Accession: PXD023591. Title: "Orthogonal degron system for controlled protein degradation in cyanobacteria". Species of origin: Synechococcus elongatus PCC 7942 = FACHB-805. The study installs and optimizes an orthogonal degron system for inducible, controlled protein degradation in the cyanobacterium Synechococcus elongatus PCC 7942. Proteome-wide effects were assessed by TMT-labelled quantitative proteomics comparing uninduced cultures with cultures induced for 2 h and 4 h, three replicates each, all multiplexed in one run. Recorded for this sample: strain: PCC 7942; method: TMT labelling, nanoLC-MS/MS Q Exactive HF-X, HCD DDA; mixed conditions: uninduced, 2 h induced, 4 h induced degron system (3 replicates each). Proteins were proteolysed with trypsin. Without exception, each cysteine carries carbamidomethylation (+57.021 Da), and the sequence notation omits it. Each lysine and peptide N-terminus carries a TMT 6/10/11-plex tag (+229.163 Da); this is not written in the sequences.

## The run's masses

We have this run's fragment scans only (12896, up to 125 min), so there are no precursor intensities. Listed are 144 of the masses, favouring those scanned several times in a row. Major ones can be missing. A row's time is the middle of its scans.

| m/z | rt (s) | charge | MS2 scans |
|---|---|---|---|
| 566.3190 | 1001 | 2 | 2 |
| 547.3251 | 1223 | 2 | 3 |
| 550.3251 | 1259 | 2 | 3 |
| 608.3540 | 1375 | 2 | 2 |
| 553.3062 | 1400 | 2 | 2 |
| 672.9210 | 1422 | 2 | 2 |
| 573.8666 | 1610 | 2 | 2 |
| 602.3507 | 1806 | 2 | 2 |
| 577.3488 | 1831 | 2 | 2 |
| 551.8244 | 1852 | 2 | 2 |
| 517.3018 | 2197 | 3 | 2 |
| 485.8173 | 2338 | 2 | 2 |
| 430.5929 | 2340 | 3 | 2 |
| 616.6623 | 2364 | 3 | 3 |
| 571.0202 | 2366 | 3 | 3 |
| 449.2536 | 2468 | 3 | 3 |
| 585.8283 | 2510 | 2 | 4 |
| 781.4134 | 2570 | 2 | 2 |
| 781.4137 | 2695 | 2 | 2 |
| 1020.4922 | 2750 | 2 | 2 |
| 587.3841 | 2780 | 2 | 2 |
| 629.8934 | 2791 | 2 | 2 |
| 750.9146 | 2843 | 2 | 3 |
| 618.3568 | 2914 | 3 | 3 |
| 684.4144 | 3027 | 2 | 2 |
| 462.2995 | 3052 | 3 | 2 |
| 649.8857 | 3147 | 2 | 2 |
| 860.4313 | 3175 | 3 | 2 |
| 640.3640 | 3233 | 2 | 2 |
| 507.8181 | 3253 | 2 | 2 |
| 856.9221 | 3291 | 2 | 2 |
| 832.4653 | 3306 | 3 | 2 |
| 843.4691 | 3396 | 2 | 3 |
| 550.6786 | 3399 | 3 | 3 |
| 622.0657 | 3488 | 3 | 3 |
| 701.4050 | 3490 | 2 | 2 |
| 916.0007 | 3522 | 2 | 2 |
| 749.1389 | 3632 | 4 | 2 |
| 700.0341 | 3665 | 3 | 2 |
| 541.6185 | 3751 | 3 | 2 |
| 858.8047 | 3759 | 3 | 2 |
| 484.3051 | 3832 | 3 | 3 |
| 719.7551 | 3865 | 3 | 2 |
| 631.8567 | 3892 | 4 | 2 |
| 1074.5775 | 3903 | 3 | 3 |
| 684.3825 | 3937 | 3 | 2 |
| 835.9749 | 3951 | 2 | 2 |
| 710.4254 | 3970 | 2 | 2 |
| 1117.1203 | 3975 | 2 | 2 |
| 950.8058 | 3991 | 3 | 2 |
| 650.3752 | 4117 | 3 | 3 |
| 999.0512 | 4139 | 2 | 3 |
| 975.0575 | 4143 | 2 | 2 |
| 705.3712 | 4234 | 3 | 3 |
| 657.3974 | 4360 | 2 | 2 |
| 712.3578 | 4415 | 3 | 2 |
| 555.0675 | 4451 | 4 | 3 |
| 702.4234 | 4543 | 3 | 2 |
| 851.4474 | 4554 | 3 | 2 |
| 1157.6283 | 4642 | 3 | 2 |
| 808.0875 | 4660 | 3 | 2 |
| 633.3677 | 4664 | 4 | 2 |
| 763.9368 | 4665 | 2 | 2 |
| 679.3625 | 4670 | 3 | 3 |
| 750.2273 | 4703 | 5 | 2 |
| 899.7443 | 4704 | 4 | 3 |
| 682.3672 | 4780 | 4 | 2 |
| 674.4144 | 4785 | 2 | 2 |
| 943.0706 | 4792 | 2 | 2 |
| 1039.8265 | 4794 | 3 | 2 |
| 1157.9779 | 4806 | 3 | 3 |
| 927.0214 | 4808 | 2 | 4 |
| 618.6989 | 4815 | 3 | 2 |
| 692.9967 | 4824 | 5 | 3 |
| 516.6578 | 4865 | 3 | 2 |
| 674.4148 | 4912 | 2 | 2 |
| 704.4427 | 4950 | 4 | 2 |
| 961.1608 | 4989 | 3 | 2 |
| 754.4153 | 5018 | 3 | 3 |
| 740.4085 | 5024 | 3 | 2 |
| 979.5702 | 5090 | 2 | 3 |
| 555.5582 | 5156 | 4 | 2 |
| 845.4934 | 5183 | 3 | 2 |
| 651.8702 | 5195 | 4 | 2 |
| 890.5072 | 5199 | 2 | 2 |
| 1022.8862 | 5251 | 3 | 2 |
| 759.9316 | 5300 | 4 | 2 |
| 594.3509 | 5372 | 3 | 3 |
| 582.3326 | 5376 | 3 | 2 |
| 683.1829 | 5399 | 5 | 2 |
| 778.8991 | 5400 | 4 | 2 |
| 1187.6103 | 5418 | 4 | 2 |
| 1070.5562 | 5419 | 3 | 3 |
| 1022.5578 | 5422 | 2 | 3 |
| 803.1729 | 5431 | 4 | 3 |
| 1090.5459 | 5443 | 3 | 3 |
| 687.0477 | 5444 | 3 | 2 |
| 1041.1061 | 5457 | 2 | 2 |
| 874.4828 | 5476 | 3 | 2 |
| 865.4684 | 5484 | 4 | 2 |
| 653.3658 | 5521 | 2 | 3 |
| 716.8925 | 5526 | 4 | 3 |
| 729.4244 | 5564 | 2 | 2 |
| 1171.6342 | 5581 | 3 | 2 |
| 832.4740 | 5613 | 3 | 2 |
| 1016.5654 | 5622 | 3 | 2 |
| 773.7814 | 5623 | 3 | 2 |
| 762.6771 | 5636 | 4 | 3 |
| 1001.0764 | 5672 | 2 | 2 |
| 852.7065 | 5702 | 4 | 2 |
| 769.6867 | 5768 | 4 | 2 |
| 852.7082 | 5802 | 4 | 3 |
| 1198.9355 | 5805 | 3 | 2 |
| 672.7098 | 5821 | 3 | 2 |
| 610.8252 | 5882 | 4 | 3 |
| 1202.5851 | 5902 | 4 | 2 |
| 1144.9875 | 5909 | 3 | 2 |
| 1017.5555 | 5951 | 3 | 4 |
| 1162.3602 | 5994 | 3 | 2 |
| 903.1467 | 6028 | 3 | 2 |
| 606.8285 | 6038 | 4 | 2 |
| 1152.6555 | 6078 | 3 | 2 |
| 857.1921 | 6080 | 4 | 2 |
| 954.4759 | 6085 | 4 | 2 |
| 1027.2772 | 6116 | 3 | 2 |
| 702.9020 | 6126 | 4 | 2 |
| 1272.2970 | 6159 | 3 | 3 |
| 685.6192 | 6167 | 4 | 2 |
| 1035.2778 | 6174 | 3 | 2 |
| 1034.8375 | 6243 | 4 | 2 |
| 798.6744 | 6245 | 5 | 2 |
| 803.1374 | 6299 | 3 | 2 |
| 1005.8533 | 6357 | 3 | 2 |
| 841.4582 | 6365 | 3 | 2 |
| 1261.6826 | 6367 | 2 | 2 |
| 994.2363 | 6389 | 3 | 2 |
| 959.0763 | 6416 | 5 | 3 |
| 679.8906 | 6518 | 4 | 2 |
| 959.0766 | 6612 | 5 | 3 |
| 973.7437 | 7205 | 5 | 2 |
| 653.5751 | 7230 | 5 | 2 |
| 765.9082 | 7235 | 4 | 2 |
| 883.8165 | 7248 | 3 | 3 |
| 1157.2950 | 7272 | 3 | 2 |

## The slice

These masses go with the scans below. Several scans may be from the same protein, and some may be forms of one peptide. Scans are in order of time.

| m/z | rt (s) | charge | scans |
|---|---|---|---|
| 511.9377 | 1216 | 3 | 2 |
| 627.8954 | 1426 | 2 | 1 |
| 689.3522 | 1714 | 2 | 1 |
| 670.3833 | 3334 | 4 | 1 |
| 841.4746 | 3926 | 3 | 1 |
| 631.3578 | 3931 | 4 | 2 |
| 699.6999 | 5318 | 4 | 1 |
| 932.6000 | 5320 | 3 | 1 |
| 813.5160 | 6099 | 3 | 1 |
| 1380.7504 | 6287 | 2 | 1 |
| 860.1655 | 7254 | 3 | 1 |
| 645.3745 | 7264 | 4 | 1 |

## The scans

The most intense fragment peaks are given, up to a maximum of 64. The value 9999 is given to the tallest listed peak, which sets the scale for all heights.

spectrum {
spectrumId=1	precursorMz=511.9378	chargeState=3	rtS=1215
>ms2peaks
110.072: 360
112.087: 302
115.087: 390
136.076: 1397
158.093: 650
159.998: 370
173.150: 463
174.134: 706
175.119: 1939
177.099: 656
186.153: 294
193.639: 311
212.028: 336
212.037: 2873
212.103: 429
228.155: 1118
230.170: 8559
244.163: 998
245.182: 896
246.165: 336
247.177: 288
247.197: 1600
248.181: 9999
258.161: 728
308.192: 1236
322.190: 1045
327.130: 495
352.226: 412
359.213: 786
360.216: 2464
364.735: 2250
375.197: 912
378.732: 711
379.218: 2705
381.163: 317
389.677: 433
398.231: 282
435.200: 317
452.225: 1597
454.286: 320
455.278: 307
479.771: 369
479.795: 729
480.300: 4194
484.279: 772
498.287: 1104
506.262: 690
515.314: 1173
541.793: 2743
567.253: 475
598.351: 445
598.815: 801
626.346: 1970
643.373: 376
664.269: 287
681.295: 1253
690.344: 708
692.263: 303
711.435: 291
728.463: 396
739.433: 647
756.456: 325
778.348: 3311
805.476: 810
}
Explained peaks:
175.119 y1 +R
452.225 y3 +NY
567.253 y4 +D
681.295 y5 +N
778.348 y6 +P
389.677 y6++
193.639 b1++ +R
515.314 b2 +E
258.161 b2++
643.373 b3 +Q
322.190 b3++
756.456 b4 +L
378.732 b4++
484.279 b6++ +PN
541.793 b7++ +D
598.815 b8++ +N
158.093 y1-NH3
435.200 y3-NH3
664.269 y5-NH3
381.163 y6-NH3++
498.287 b2-NH3
626.346 b3-NH3
739.433 b4-NH3
728.463 a4
506.262 precursor-NH3+++
327.130 internal PND
112.087 imm R-NH3
136.076 imm Y
230.170 cleaved tag
Putative IDs:
1. REQLPNDNYR [99%]

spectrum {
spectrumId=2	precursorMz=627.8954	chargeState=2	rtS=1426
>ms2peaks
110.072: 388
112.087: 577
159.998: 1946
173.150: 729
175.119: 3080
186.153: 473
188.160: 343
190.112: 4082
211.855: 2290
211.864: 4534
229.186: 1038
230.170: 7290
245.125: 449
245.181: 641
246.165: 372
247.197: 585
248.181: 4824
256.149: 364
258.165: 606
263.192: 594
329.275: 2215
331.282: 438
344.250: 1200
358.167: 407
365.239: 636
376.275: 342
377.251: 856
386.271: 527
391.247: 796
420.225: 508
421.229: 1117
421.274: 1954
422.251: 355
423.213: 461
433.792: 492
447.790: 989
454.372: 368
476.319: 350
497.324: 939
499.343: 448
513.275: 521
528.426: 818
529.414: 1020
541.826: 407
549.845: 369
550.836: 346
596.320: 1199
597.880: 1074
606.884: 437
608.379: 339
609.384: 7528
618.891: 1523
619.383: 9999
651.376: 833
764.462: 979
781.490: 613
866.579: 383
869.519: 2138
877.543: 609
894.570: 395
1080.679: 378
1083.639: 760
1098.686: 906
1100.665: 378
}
Explained peaks:
175.119 y1 +R
869.519 y8
386.271 b1 +R
781.490 b5
391.247 b5++
894.570 b6 +I
447.790 b6++
497.324 b7++ +V
1080.679 b8 +S
245.125 y2-NH3
651.376 b4-NH3
764.462 b5-NH3
877.543 b6-NH3
866.579 a6
618.891 precursor-H2O++
619.383 precursor-NH3++
112.087 imm R-NH3
230.170 cleaved tag
Putative IDs:
1. RGPQLIVSR [99%]

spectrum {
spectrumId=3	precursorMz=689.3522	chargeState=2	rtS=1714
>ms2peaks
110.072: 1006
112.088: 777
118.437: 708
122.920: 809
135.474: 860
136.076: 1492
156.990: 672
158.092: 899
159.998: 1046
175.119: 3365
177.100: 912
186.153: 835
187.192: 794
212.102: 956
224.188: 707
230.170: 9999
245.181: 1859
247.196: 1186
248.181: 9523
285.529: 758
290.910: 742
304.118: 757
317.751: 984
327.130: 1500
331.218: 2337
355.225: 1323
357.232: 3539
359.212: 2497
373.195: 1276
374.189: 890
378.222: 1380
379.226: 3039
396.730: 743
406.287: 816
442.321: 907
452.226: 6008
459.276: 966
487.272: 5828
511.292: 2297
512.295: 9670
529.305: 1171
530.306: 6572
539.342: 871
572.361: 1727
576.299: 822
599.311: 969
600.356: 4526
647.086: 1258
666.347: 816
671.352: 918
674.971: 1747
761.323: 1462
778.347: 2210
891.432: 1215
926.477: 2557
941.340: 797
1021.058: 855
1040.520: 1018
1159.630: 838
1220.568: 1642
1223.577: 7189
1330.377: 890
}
Relative to scan 1, this peptide measures about 156.10 Da lighter. The peaks in common include that scan's y1, y3 and y6. Shifted by that mass: that scan's b2 to 359.212 (b1 here), b3 to 487.272 (b2 here), b4 to 600.356 (b3 here).
Explained peaks:
175.119 y1 +R
452.226 y3 +NY
778.347 y6 +PND
891.432 y7 +L
359.212 b1 +E
487.272 b2 +Q
600.356 b3 +L
926.477 b6 +PND
1040.520 b7 +N
158.092 y1-NH3
761.323 y6-NH3
331.218 a1
459.276 a2
572.361 a3
327.130 internal PND
112.088 imm R-NH3
136.076 imm Y
230.170 cleaved tag
Putative IDs:
1. EQLPNDNYR [99%]

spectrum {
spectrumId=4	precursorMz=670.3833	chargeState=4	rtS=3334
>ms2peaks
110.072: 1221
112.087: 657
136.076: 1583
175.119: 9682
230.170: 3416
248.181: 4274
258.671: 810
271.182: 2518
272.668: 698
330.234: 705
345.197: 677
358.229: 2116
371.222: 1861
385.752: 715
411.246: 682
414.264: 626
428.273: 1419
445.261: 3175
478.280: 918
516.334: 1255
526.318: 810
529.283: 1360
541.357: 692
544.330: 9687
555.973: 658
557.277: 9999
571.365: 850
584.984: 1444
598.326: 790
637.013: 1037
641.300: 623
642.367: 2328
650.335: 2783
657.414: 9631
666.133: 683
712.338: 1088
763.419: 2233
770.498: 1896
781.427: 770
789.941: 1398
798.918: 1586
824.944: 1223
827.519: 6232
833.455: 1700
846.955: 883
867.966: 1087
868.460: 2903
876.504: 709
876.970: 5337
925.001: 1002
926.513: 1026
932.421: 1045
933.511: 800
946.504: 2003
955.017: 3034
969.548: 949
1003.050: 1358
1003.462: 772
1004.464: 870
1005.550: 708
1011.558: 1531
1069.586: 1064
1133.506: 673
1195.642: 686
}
Explained peaks:
175.119 y1 +R
428.273 y3 +PR
541.357 y4 +L
271.182 y4++
371.222 y6++ +AE
969.548 y8 +VE
1195.642 y10 +PE
598.326 y10++
789.941 y14++
833.455 y15++ +S
555.973 y15+++
876.970 y16++ +S
584.984 y16+++
926.513 y17++ +V
955.017 y18++ +G
637.013 y18+++
1011.558 y19++ +L
358.229 b1 +Q
445.261 b2 +S
544.330 b3 +V
657.414 b4 +I
770.498 b5 +L
827.519 b6 +G
1069.586 b19++
411.246 y3-NH3
781.427 y14-NH3++
824.944 y15-NH3++
867.966 y16-H2O++
868.460 y16-NH3++
946.504 y18-NH3++
1003.050 y19-NH3++
526.318 b3-H2O
330.234 a1
516.334 a3
666.133 precursor-NH3++++
112.087 imm R-NH3
230.170 cleaved tag
Putative IDs:
1. QSVILGVSSGLGRPEVEAELPRR [99%]
Probable second peptide in the scan: YQELLEAGYAEEHAR [z=3] - y5 641.300, b3 650.335, y6 712.338, b4 763.419, b5 876.504, y8 932.421, y9 1003.462, b6 1005.550

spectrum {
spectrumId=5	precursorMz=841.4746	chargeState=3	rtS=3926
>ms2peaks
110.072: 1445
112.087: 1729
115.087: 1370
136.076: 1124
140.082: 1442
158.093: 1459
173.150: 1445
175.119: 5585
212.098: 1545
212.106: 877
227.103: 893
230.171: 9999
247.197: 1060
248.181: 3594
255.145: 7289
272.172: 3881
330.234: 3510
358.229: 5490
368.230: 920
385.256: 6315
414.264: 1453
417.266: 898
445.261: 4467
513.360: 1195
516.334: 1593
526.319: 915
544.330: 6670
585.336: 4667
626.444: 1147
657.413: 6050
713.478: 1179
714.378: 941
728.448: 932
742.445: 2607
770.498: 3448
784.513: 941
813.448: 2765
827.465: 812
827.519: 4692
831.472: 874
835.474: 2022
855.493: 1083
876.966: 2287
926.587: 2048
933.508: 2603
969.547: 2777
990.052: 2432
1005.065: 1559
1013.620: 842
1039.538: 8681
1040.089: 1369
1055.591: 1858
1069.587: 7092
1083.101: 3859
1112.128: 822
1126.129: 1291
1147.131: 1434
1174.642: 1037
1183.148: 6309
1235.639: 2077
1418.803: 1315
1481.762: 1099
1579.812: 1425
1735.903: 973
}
Compared with scan 4, this peptide measures about 156.10 Da lighter. Shared peaks include that scan's b1, b2, b3, b4, b5, b6, b19++ and y1. Moved by the same mass, divided by the ion's charge: scan 4's y3 to 272.172 (y2 here), y4 to 385.256 (y3 here), y8 to 813.448 (y7 here), y10 to 1039.538 (y9 here), y18++ to 876.966 (y17++ here).
Explained peaks:
175.119 y1 +R
272.172 y2 +P
385.256 y3 +L
585.336 y5 +AE
714.378 y6 +E
813.448 y7 +V
1039.538 y9 +PE
876.966 y17++
933.508 y18++ +L
990.052 y19++ +I
1083.101 y21++ +SV
358.229 b1 +Q
445.261 b2 +S
544.330 b3 +V
657.413 b4 +I
770.498 b5 +L
827.519 b6 +G
926.587 b7 +V
1013.620 b8 +S
742.445 b13++
855.493 b15++ +PE
969.547 b17++ +VE
1005.065 b18++ +A
1069.587 b19++ +E
1126.129 b20++ +L
158.093 y1-NH3
255.145 y2-NH3
368.230 y3-NH3
1235.639 y11-NH3
1579.812 y15-NH3
1735.903 y17-NH3
526.319 b3-H2O
330.234 a1
417.266 a2
516.334 a3
835.474 precursor-H2O+++
227.103 internal PE
112.087 imm R-NH3
230.171 cleaved tag
Putative IDs:
1. QSVILGVSSGLGRPEVEAELPR [99%]

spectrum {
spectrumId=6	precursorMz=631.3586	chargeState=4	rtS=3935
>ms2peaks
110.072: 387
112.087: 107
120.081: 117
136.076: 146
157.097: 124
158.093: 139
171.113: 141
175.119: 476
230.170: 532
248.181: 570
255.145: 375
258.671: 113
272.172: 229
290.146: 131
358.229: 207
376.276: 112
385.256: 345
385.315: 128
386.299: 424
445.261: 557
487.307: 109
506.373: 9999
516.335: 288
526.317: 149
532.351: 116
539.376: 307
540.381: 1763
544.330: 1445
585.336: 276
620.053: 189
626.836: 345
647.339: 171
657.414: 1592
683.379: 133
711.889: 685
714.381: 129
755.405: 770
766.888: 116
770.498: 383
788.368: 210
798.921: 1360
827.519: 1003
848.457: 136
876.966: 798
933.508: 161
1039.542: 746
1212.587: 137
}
Same neutral mass as scan 5, at another charge and at about the same time. The peaks in common include scan 5's y1, y2, y3, y5, y6, y9, y17++ and y18++.
Explained peaks:
175.119 y1 +R
272.172 y2 +P
385.256 y3 +L
585.336 y5 +AE
714.381 y6 +E
1039.542 y9 +PEV
626.836 y11++ +GR
683.379 y12++ +L
711.889 y13++ +G
755.405 y14++ +S
798.921 y15++ +S
848.457 y16++ +V
876.966 y17++ +G
933.508 y18++ +L
358.229 b1 +Q
445.261 b2 +S
544.330 b3 +V
657.414 b4 +I
770.498 b5 +L
827.519 b6 +G
158.093 y1-NH3
255.145 y2-NH3
526.317 b3-H2O
516.335 a3
157.097 internal GV
171.113 internal LG
112.087 imm R-NH3
230.170 cleaved tag
Putative IDs:
1. QSVILGVSSGLGRPEVEAELPR [99%]

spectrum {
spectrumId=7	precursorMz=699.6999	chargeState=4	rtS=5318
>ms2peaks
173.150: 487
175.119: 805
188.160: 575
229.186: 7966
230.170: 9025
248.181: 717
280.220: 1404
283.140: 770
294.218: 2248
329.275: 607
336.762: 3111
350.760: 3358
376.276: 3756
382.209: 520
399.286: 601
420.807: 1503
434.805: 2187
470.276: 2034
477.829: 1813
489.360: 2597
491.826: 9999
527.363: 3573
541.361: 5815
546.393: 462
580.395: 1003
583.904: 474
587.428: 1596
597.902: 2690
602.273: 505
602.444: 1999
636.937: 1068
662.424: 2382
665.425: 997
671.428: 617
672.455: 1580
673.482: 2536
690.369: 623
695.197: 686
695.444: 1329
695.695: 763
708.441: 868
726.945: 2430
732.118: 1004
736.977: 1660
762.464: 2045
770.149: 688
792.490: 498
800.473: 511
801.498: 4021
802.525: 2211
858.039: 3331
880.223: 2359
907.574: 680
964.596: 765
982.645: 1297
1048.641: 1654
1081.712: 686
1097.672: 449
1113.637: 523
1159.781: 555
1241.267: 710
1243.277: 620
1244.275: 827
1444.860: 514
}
Explained peaks:
376.276 y1 +K
489.360 y2 +L
602.444 y3 +L
673.482 y4 +A
802.525 y5 +E
1159.781 y6 +K
580.395 y6++
636.937 y7++ +L
672.455 y8++ +A
736.977 y9++ +E
801.498 y10++ +E
858.039 y11++ +I
907.574 y12++ +V
964.596 y13++ +N
1048.641 y15++ +PA
587.428 b1 +K
294.218 b1++
350.760 b2++ +L
399.286 b3++ +P
434.805 b4++ +A
982.645 b5 +N
491.826 b5++
1081.712 b6 +V
541.361 b6++
597.902 b7++ +I
662.424 b8++ +E
726.945 b9++ +E
762.464 b10++ +A
665.425 b12+++ +LK
708.441 b13+++ +E
1097.672 b14++ +A
732.118 b14+++
792.490 y10-H2O++
695.197 precursor-H2O++++
695.444 precursor-NH3++++
283.140 internal PAN
382.209 internal PANV
671.428 internal EALK
230.170 cleaved tag
695.695 precursor-NH3++++ isotope
Putative IDs:
1. KLPANVIEEALKEALLK [99%]

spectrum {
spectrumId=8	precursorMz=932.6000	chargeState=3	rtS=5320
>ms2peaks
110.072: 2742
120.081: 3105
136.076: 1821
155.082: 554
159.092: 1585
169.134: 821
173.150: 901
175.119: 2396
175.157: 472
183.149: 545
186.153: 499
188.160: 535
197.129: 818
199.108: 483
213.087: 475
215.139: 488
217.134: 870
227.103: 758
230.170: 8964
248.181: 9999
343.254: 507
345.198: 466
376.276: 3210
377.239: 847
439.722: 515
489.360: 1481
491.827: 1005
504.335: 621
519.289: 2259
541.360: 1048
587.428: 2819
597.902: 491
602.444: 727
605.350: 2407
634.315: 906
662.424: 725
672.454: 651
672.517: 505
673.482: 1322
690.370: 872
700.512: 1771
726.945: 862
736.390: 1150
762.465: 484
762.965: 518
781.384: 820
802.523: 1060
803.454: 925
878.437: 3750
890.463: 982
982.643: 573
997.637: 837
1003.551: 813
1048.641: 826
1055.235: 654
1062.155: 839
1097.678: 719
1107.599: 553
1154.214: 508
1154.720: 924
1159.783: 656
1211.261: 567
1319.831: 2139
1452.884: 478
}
The same neutral mass as scan 7, at another charge and at about the same time. Shared peaks include that scan's y1, y2, y3, y4, y5, y6, y8++ and y15++.
Explained peaks:
376.276 y1 +K
489.360 y2 +L
602.444 y3 +L
673.482 y4 +A
802.523 y5 +E
1159.783 y6 +K
672.454 y8++ +AL
1048.641 y15++
587.428 b1 +K
700.512 b2 +L
982.643 b5 +PAN
491.827 b5++
541.360 b6++ +V
597.902 b7++ +I
662.424 b8++ +E
1452.884 b9 +E
726.945 b9++
762.465 b10++ +A
997.637 b12++ +LK
1062.155 b13++ +E
1097.678 b14++ +A
1154.214 b15++ +L
672.517 a2
230.170 cleaved tag
762.965 b10++ isotope
1154.720 b15++ isotope
Putative IDs:
1. KLPANVIEEALKEALLK [99%]

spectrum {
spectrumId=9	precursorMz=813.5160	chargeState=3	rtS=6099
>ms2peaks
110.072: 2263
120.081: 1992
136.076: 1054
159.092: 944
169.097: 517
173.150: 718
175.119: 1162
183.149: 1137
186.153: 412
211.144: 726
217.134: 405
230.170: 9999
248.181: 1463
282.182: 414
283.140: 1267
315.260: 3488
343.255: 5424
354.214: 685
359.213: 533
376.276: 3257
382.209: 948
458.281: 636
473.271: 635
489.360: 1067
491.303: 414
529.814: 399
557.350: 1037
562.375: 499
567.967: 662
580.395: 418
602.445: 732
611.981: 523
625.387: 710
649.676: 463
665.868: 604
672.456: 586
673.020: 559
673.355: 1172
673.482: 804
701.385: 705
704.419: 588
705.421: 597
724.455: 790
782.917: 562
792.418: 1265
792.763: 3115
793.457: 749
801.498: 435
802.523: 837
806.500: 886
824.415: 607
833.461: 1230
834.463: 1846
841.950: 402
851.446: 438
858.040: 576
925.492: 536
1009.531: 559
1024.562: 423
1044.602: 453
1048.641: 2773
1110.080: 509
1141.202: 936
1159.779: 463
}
Compared with scan 7, the neutral mass is about 357.24 Da lighter. Recurring here: scan 7's y4, y5, y6, y6++, y8++, y10++, y11++ and y15++. Moved by the same mass: that scan's b5 to 625.387 (b4 here), b6 to 724.455 (b5 here).
Explained peaks:
376.276 y1 +K
489.360 y2 +L
602.445 y3 +L
673.482 y4 +A
802.523 y5 +E
1159.779 y6 +K
580.395 y6++
672.456 y8++ +AL
801.498 y10++ +EE
858.040 y11++ +I
1048.641 y15++
343.255 b1 +L
625.387 b4 +PAN
724.455 b5 +V
315.260 a1
283.140 internal PAN
382.209 internal PANV
230.170 cleaved tag
Putative IDs:
1. LPANVIEEALKEALLK [99%]

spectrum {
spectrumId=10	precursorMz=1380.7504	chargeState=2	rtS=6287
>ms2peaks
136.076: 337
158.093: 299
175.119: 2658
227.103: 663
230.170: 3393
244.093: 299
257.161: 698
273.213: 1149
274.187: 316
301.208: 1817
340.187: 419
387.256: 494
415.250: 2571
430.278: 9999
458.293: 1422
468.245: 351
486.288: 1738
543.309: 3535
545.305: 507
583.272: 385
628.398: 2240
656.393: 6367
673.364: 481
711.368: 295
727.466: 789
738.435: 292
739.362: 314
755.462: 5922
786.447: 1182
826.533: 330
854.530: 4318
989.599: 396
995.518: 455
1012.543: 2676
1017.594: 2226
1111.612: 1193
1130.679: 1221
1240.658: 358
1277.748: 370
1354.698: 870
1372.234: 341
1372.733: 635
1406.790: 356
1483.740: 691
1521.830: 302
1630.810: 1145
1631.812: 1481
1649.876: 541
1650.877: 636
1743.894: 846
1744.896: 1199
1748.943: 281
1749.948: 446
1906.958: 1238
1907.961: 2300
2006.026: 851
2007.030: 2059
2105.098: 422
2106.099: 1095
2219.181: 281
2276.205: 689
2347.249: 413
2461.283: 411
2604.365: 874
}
Explained peaks:
175.119 y1 +R
274.187 y2 +V
430.278 y4 +GV
545.305 y5 +D
673.364 y6 +Q
786.447 y7 +I
1012.543 y9 +PE
1111.612 y10 +V
1240.658 y11 +E
1354.698 y12 +N
1483.740 y13 +E
1630.810 y14 +F
1743.894 y15 +L
1906.958 y16 +Y
2006.026 y17 +V
2105.098 y18 +V
301.208 b1 +A
415.250 b2 +N
486.288 b3 +A
543.309 b4 +G
656.393 b5 +L
755.462 b6 +V
854.530 b7 +V
1017.594 b8 +Y
1130.679 b9 +L
1277.748 b10 +F
1406.790 b11 +E
1649.876 b13 +NE
1748.943 b14 +V
158.093 y1-NH3
257.161 y2-NH3
995.518 y9-NH3
738.435 b6-NH3
273.213 a1
387.256 a2
458.293 a3
628.398 a5
727.466 a6
826.533 a7
989.599 a8
1372.234 precursor-NH3++
227.103 internal PE
244.093 internal EN
340.187 internal PEI
468.245 internal PEIQ
583.272 internal PEIQD
136.076 imm Y
230.170 cleaved tag
1372.733 precursor-NH3++ isotope
1631.812 y14 isotope
1650.877 b13 isotope
1744.896 y15 isotope
1749.948 b14 isotope
1907.961 y16 isotope
Putative IDs:
1. ANAGLVVYLFENEVPEIQDGVVR [99%]

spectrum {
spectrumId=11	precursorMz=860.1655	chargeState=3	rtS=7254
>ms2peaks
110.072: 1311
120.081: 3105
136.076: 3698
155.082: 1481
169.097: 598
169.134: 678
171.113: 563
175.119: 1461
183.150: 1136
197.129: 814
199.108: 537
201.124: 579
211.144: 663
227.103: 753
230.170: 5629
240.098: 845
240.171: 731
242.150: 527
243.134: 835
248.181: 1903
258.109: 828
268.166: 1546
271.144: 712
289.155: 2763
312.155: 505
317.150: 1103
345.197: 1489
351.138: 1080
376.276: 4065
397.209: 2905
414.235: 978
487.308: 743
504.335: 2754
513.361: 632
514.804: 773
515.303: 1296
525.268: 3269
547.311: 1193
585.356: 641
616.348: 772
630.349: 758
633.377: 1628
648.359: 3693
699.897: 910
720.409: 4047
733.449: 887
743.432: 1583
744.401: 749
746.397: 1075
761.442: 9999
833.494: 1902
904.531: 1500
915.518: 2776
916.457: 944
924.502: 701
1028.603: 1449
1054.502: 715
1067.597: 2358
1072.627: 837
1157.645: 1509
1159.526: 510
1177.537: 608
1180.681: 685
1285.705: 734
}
Explained peaks:
376.276 y1 +K
504.335 y2 +Q
633.377 y3 +E
720.409 y4 +S
833.494 y5 +I
904.531 y6 +A
1067.597 y7 +Y
1180.681 y8 +I
547.311 b3 +SMV
648.359 b4 +T
761.442 b5 +L
915.518 b7 +PG
1028.603 b8 +L
1157.645 b9 +E
1285.705 b10 +Q
487.308 y2-NH3
616.348 y3-NH3
630.349 b4-H2O
743.432 b5-H2O
733.449 a5
155.082 internal PG
171.113 internal GL
183.150 internal LP-CO
201.124 internal VT
211.144 internal LP
240.098 internal EQ-H2O
242.150 internal QL
243.134 internal LE
258.109 internal EQ
268.166 internal LPG
397.209 internal PGLE
525.268 internal PGLEQ
136.076 imm Y
230.170 cleaved tag
Putative IDs:
1. SMVTLPGLEQLIYAISEQK [90%]

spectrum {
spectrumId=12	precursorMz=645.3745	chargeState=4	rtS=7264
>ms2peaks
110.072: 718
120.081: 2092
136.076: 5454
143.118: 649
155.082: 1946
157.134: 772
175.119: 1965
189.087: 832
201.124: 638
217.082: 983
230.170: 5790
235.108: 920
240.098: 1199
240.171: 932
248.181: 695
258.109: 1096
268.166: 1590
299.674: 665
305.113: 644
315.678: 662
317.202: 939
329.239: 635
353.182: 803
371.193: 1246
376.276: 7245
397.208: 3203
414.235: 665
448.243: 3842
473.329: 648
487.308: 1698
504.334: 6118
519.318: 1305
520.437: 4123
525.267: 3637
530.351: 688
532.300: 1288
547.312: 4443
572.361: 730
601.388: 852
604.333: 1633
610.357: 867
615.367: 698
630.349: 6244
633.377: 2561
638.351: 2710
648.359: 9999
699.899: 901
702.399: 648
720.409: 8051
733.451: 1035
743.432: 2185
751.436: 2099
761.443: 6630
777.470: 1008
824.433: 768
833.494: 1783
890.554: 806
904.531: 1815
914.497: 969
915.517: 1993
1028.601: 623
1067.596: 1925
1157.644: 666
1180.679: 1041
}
The same neutral mass as scan 11, at another charge and at about the same time. Shared peaks include that scan's y1, y2, y3, y4, y5, y6, y7 and y8.
Explained peaks:
376.276 y1 +K
504.334 y2 +Q
633.377 y3 +E
720.409 y4 +S
833.494 y5 +I
904.531 y6 +A
1067.596 y7 +Y
1180.679 y8 +I
317.202 b1 +S
448.243 b2 +M
547.312 b3 +V
648.359 b4 +T
761.443 b5 +L
915.517 b7 +PG
1028.601 b8 +L
1157.644 b9 +E
487.308 y2-NH3
615.367 y3-H2O
702.399 y4-H2O
630.349 b4-H2O
743.432 b5-H2O
519.318 a3
733.451 a5
155.082 internal PG
189.087 internal SE-CO
201.124 internal VT
217.082 internal SE
235.108 internal YA
240.098 internal EQ-H2O
258.109 internal EQ
268.166 internal LPG
353.182 internal LEQ-H2O
371.193 internal LEQ
397.208 internal PGLE
525.267 internal PGLEQ
638.351 internal PGLEQL
136.076 imm Y
230.170 cleaved tag
Putative IDs:
1. SMVTLPGLEQLIYAISEQK [99%]

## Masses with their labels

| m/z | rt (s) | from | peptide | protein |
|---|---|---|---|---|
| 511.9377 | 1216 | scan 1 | REQLPNDNYR | nusA |
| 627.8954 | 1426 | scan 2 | RGPQLIVSR | nusA |
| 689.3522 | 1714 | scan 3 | EQLPNDNYR | nusA |
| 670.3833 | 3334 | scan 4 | QSVILGVSSGLGRPEVEAELPRR | nusA |
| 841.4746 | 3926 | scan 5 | QSVILGVSSGLGRPEVEAELPR | nusA |
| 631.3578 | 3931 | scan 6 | QSVILGVSSGLGRPEVEAELPR | nusA |
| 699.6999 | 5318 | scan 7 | KLPANVIEEALKEALLK | nusA |
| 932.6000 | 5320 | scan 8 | KLPANVIEEALKEALLK | nusA |
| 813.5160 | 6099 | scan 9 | LPANVIEEALKEALLK | nusA |
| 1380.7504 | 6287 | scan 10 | ANAGLVVYLFENEVPEIQDGVVR | nusA |
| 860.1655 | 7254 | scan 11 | SMVTLPGLEQLIYAISEQK | nusA |
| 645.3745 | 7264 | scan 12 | SMVTLPGLEQLIYAISEQK | nusA |

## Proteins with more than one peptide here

- Scans 1, 2, 3, 4, 5, 6, 7, 8, 9, 10, 11 and 12: 9 peptides of Transcription termination/antitermination protein NusA (nusA, Q31LL7). These scans cover residues 2-37, 165-196 and 214-245 of its 441 residues.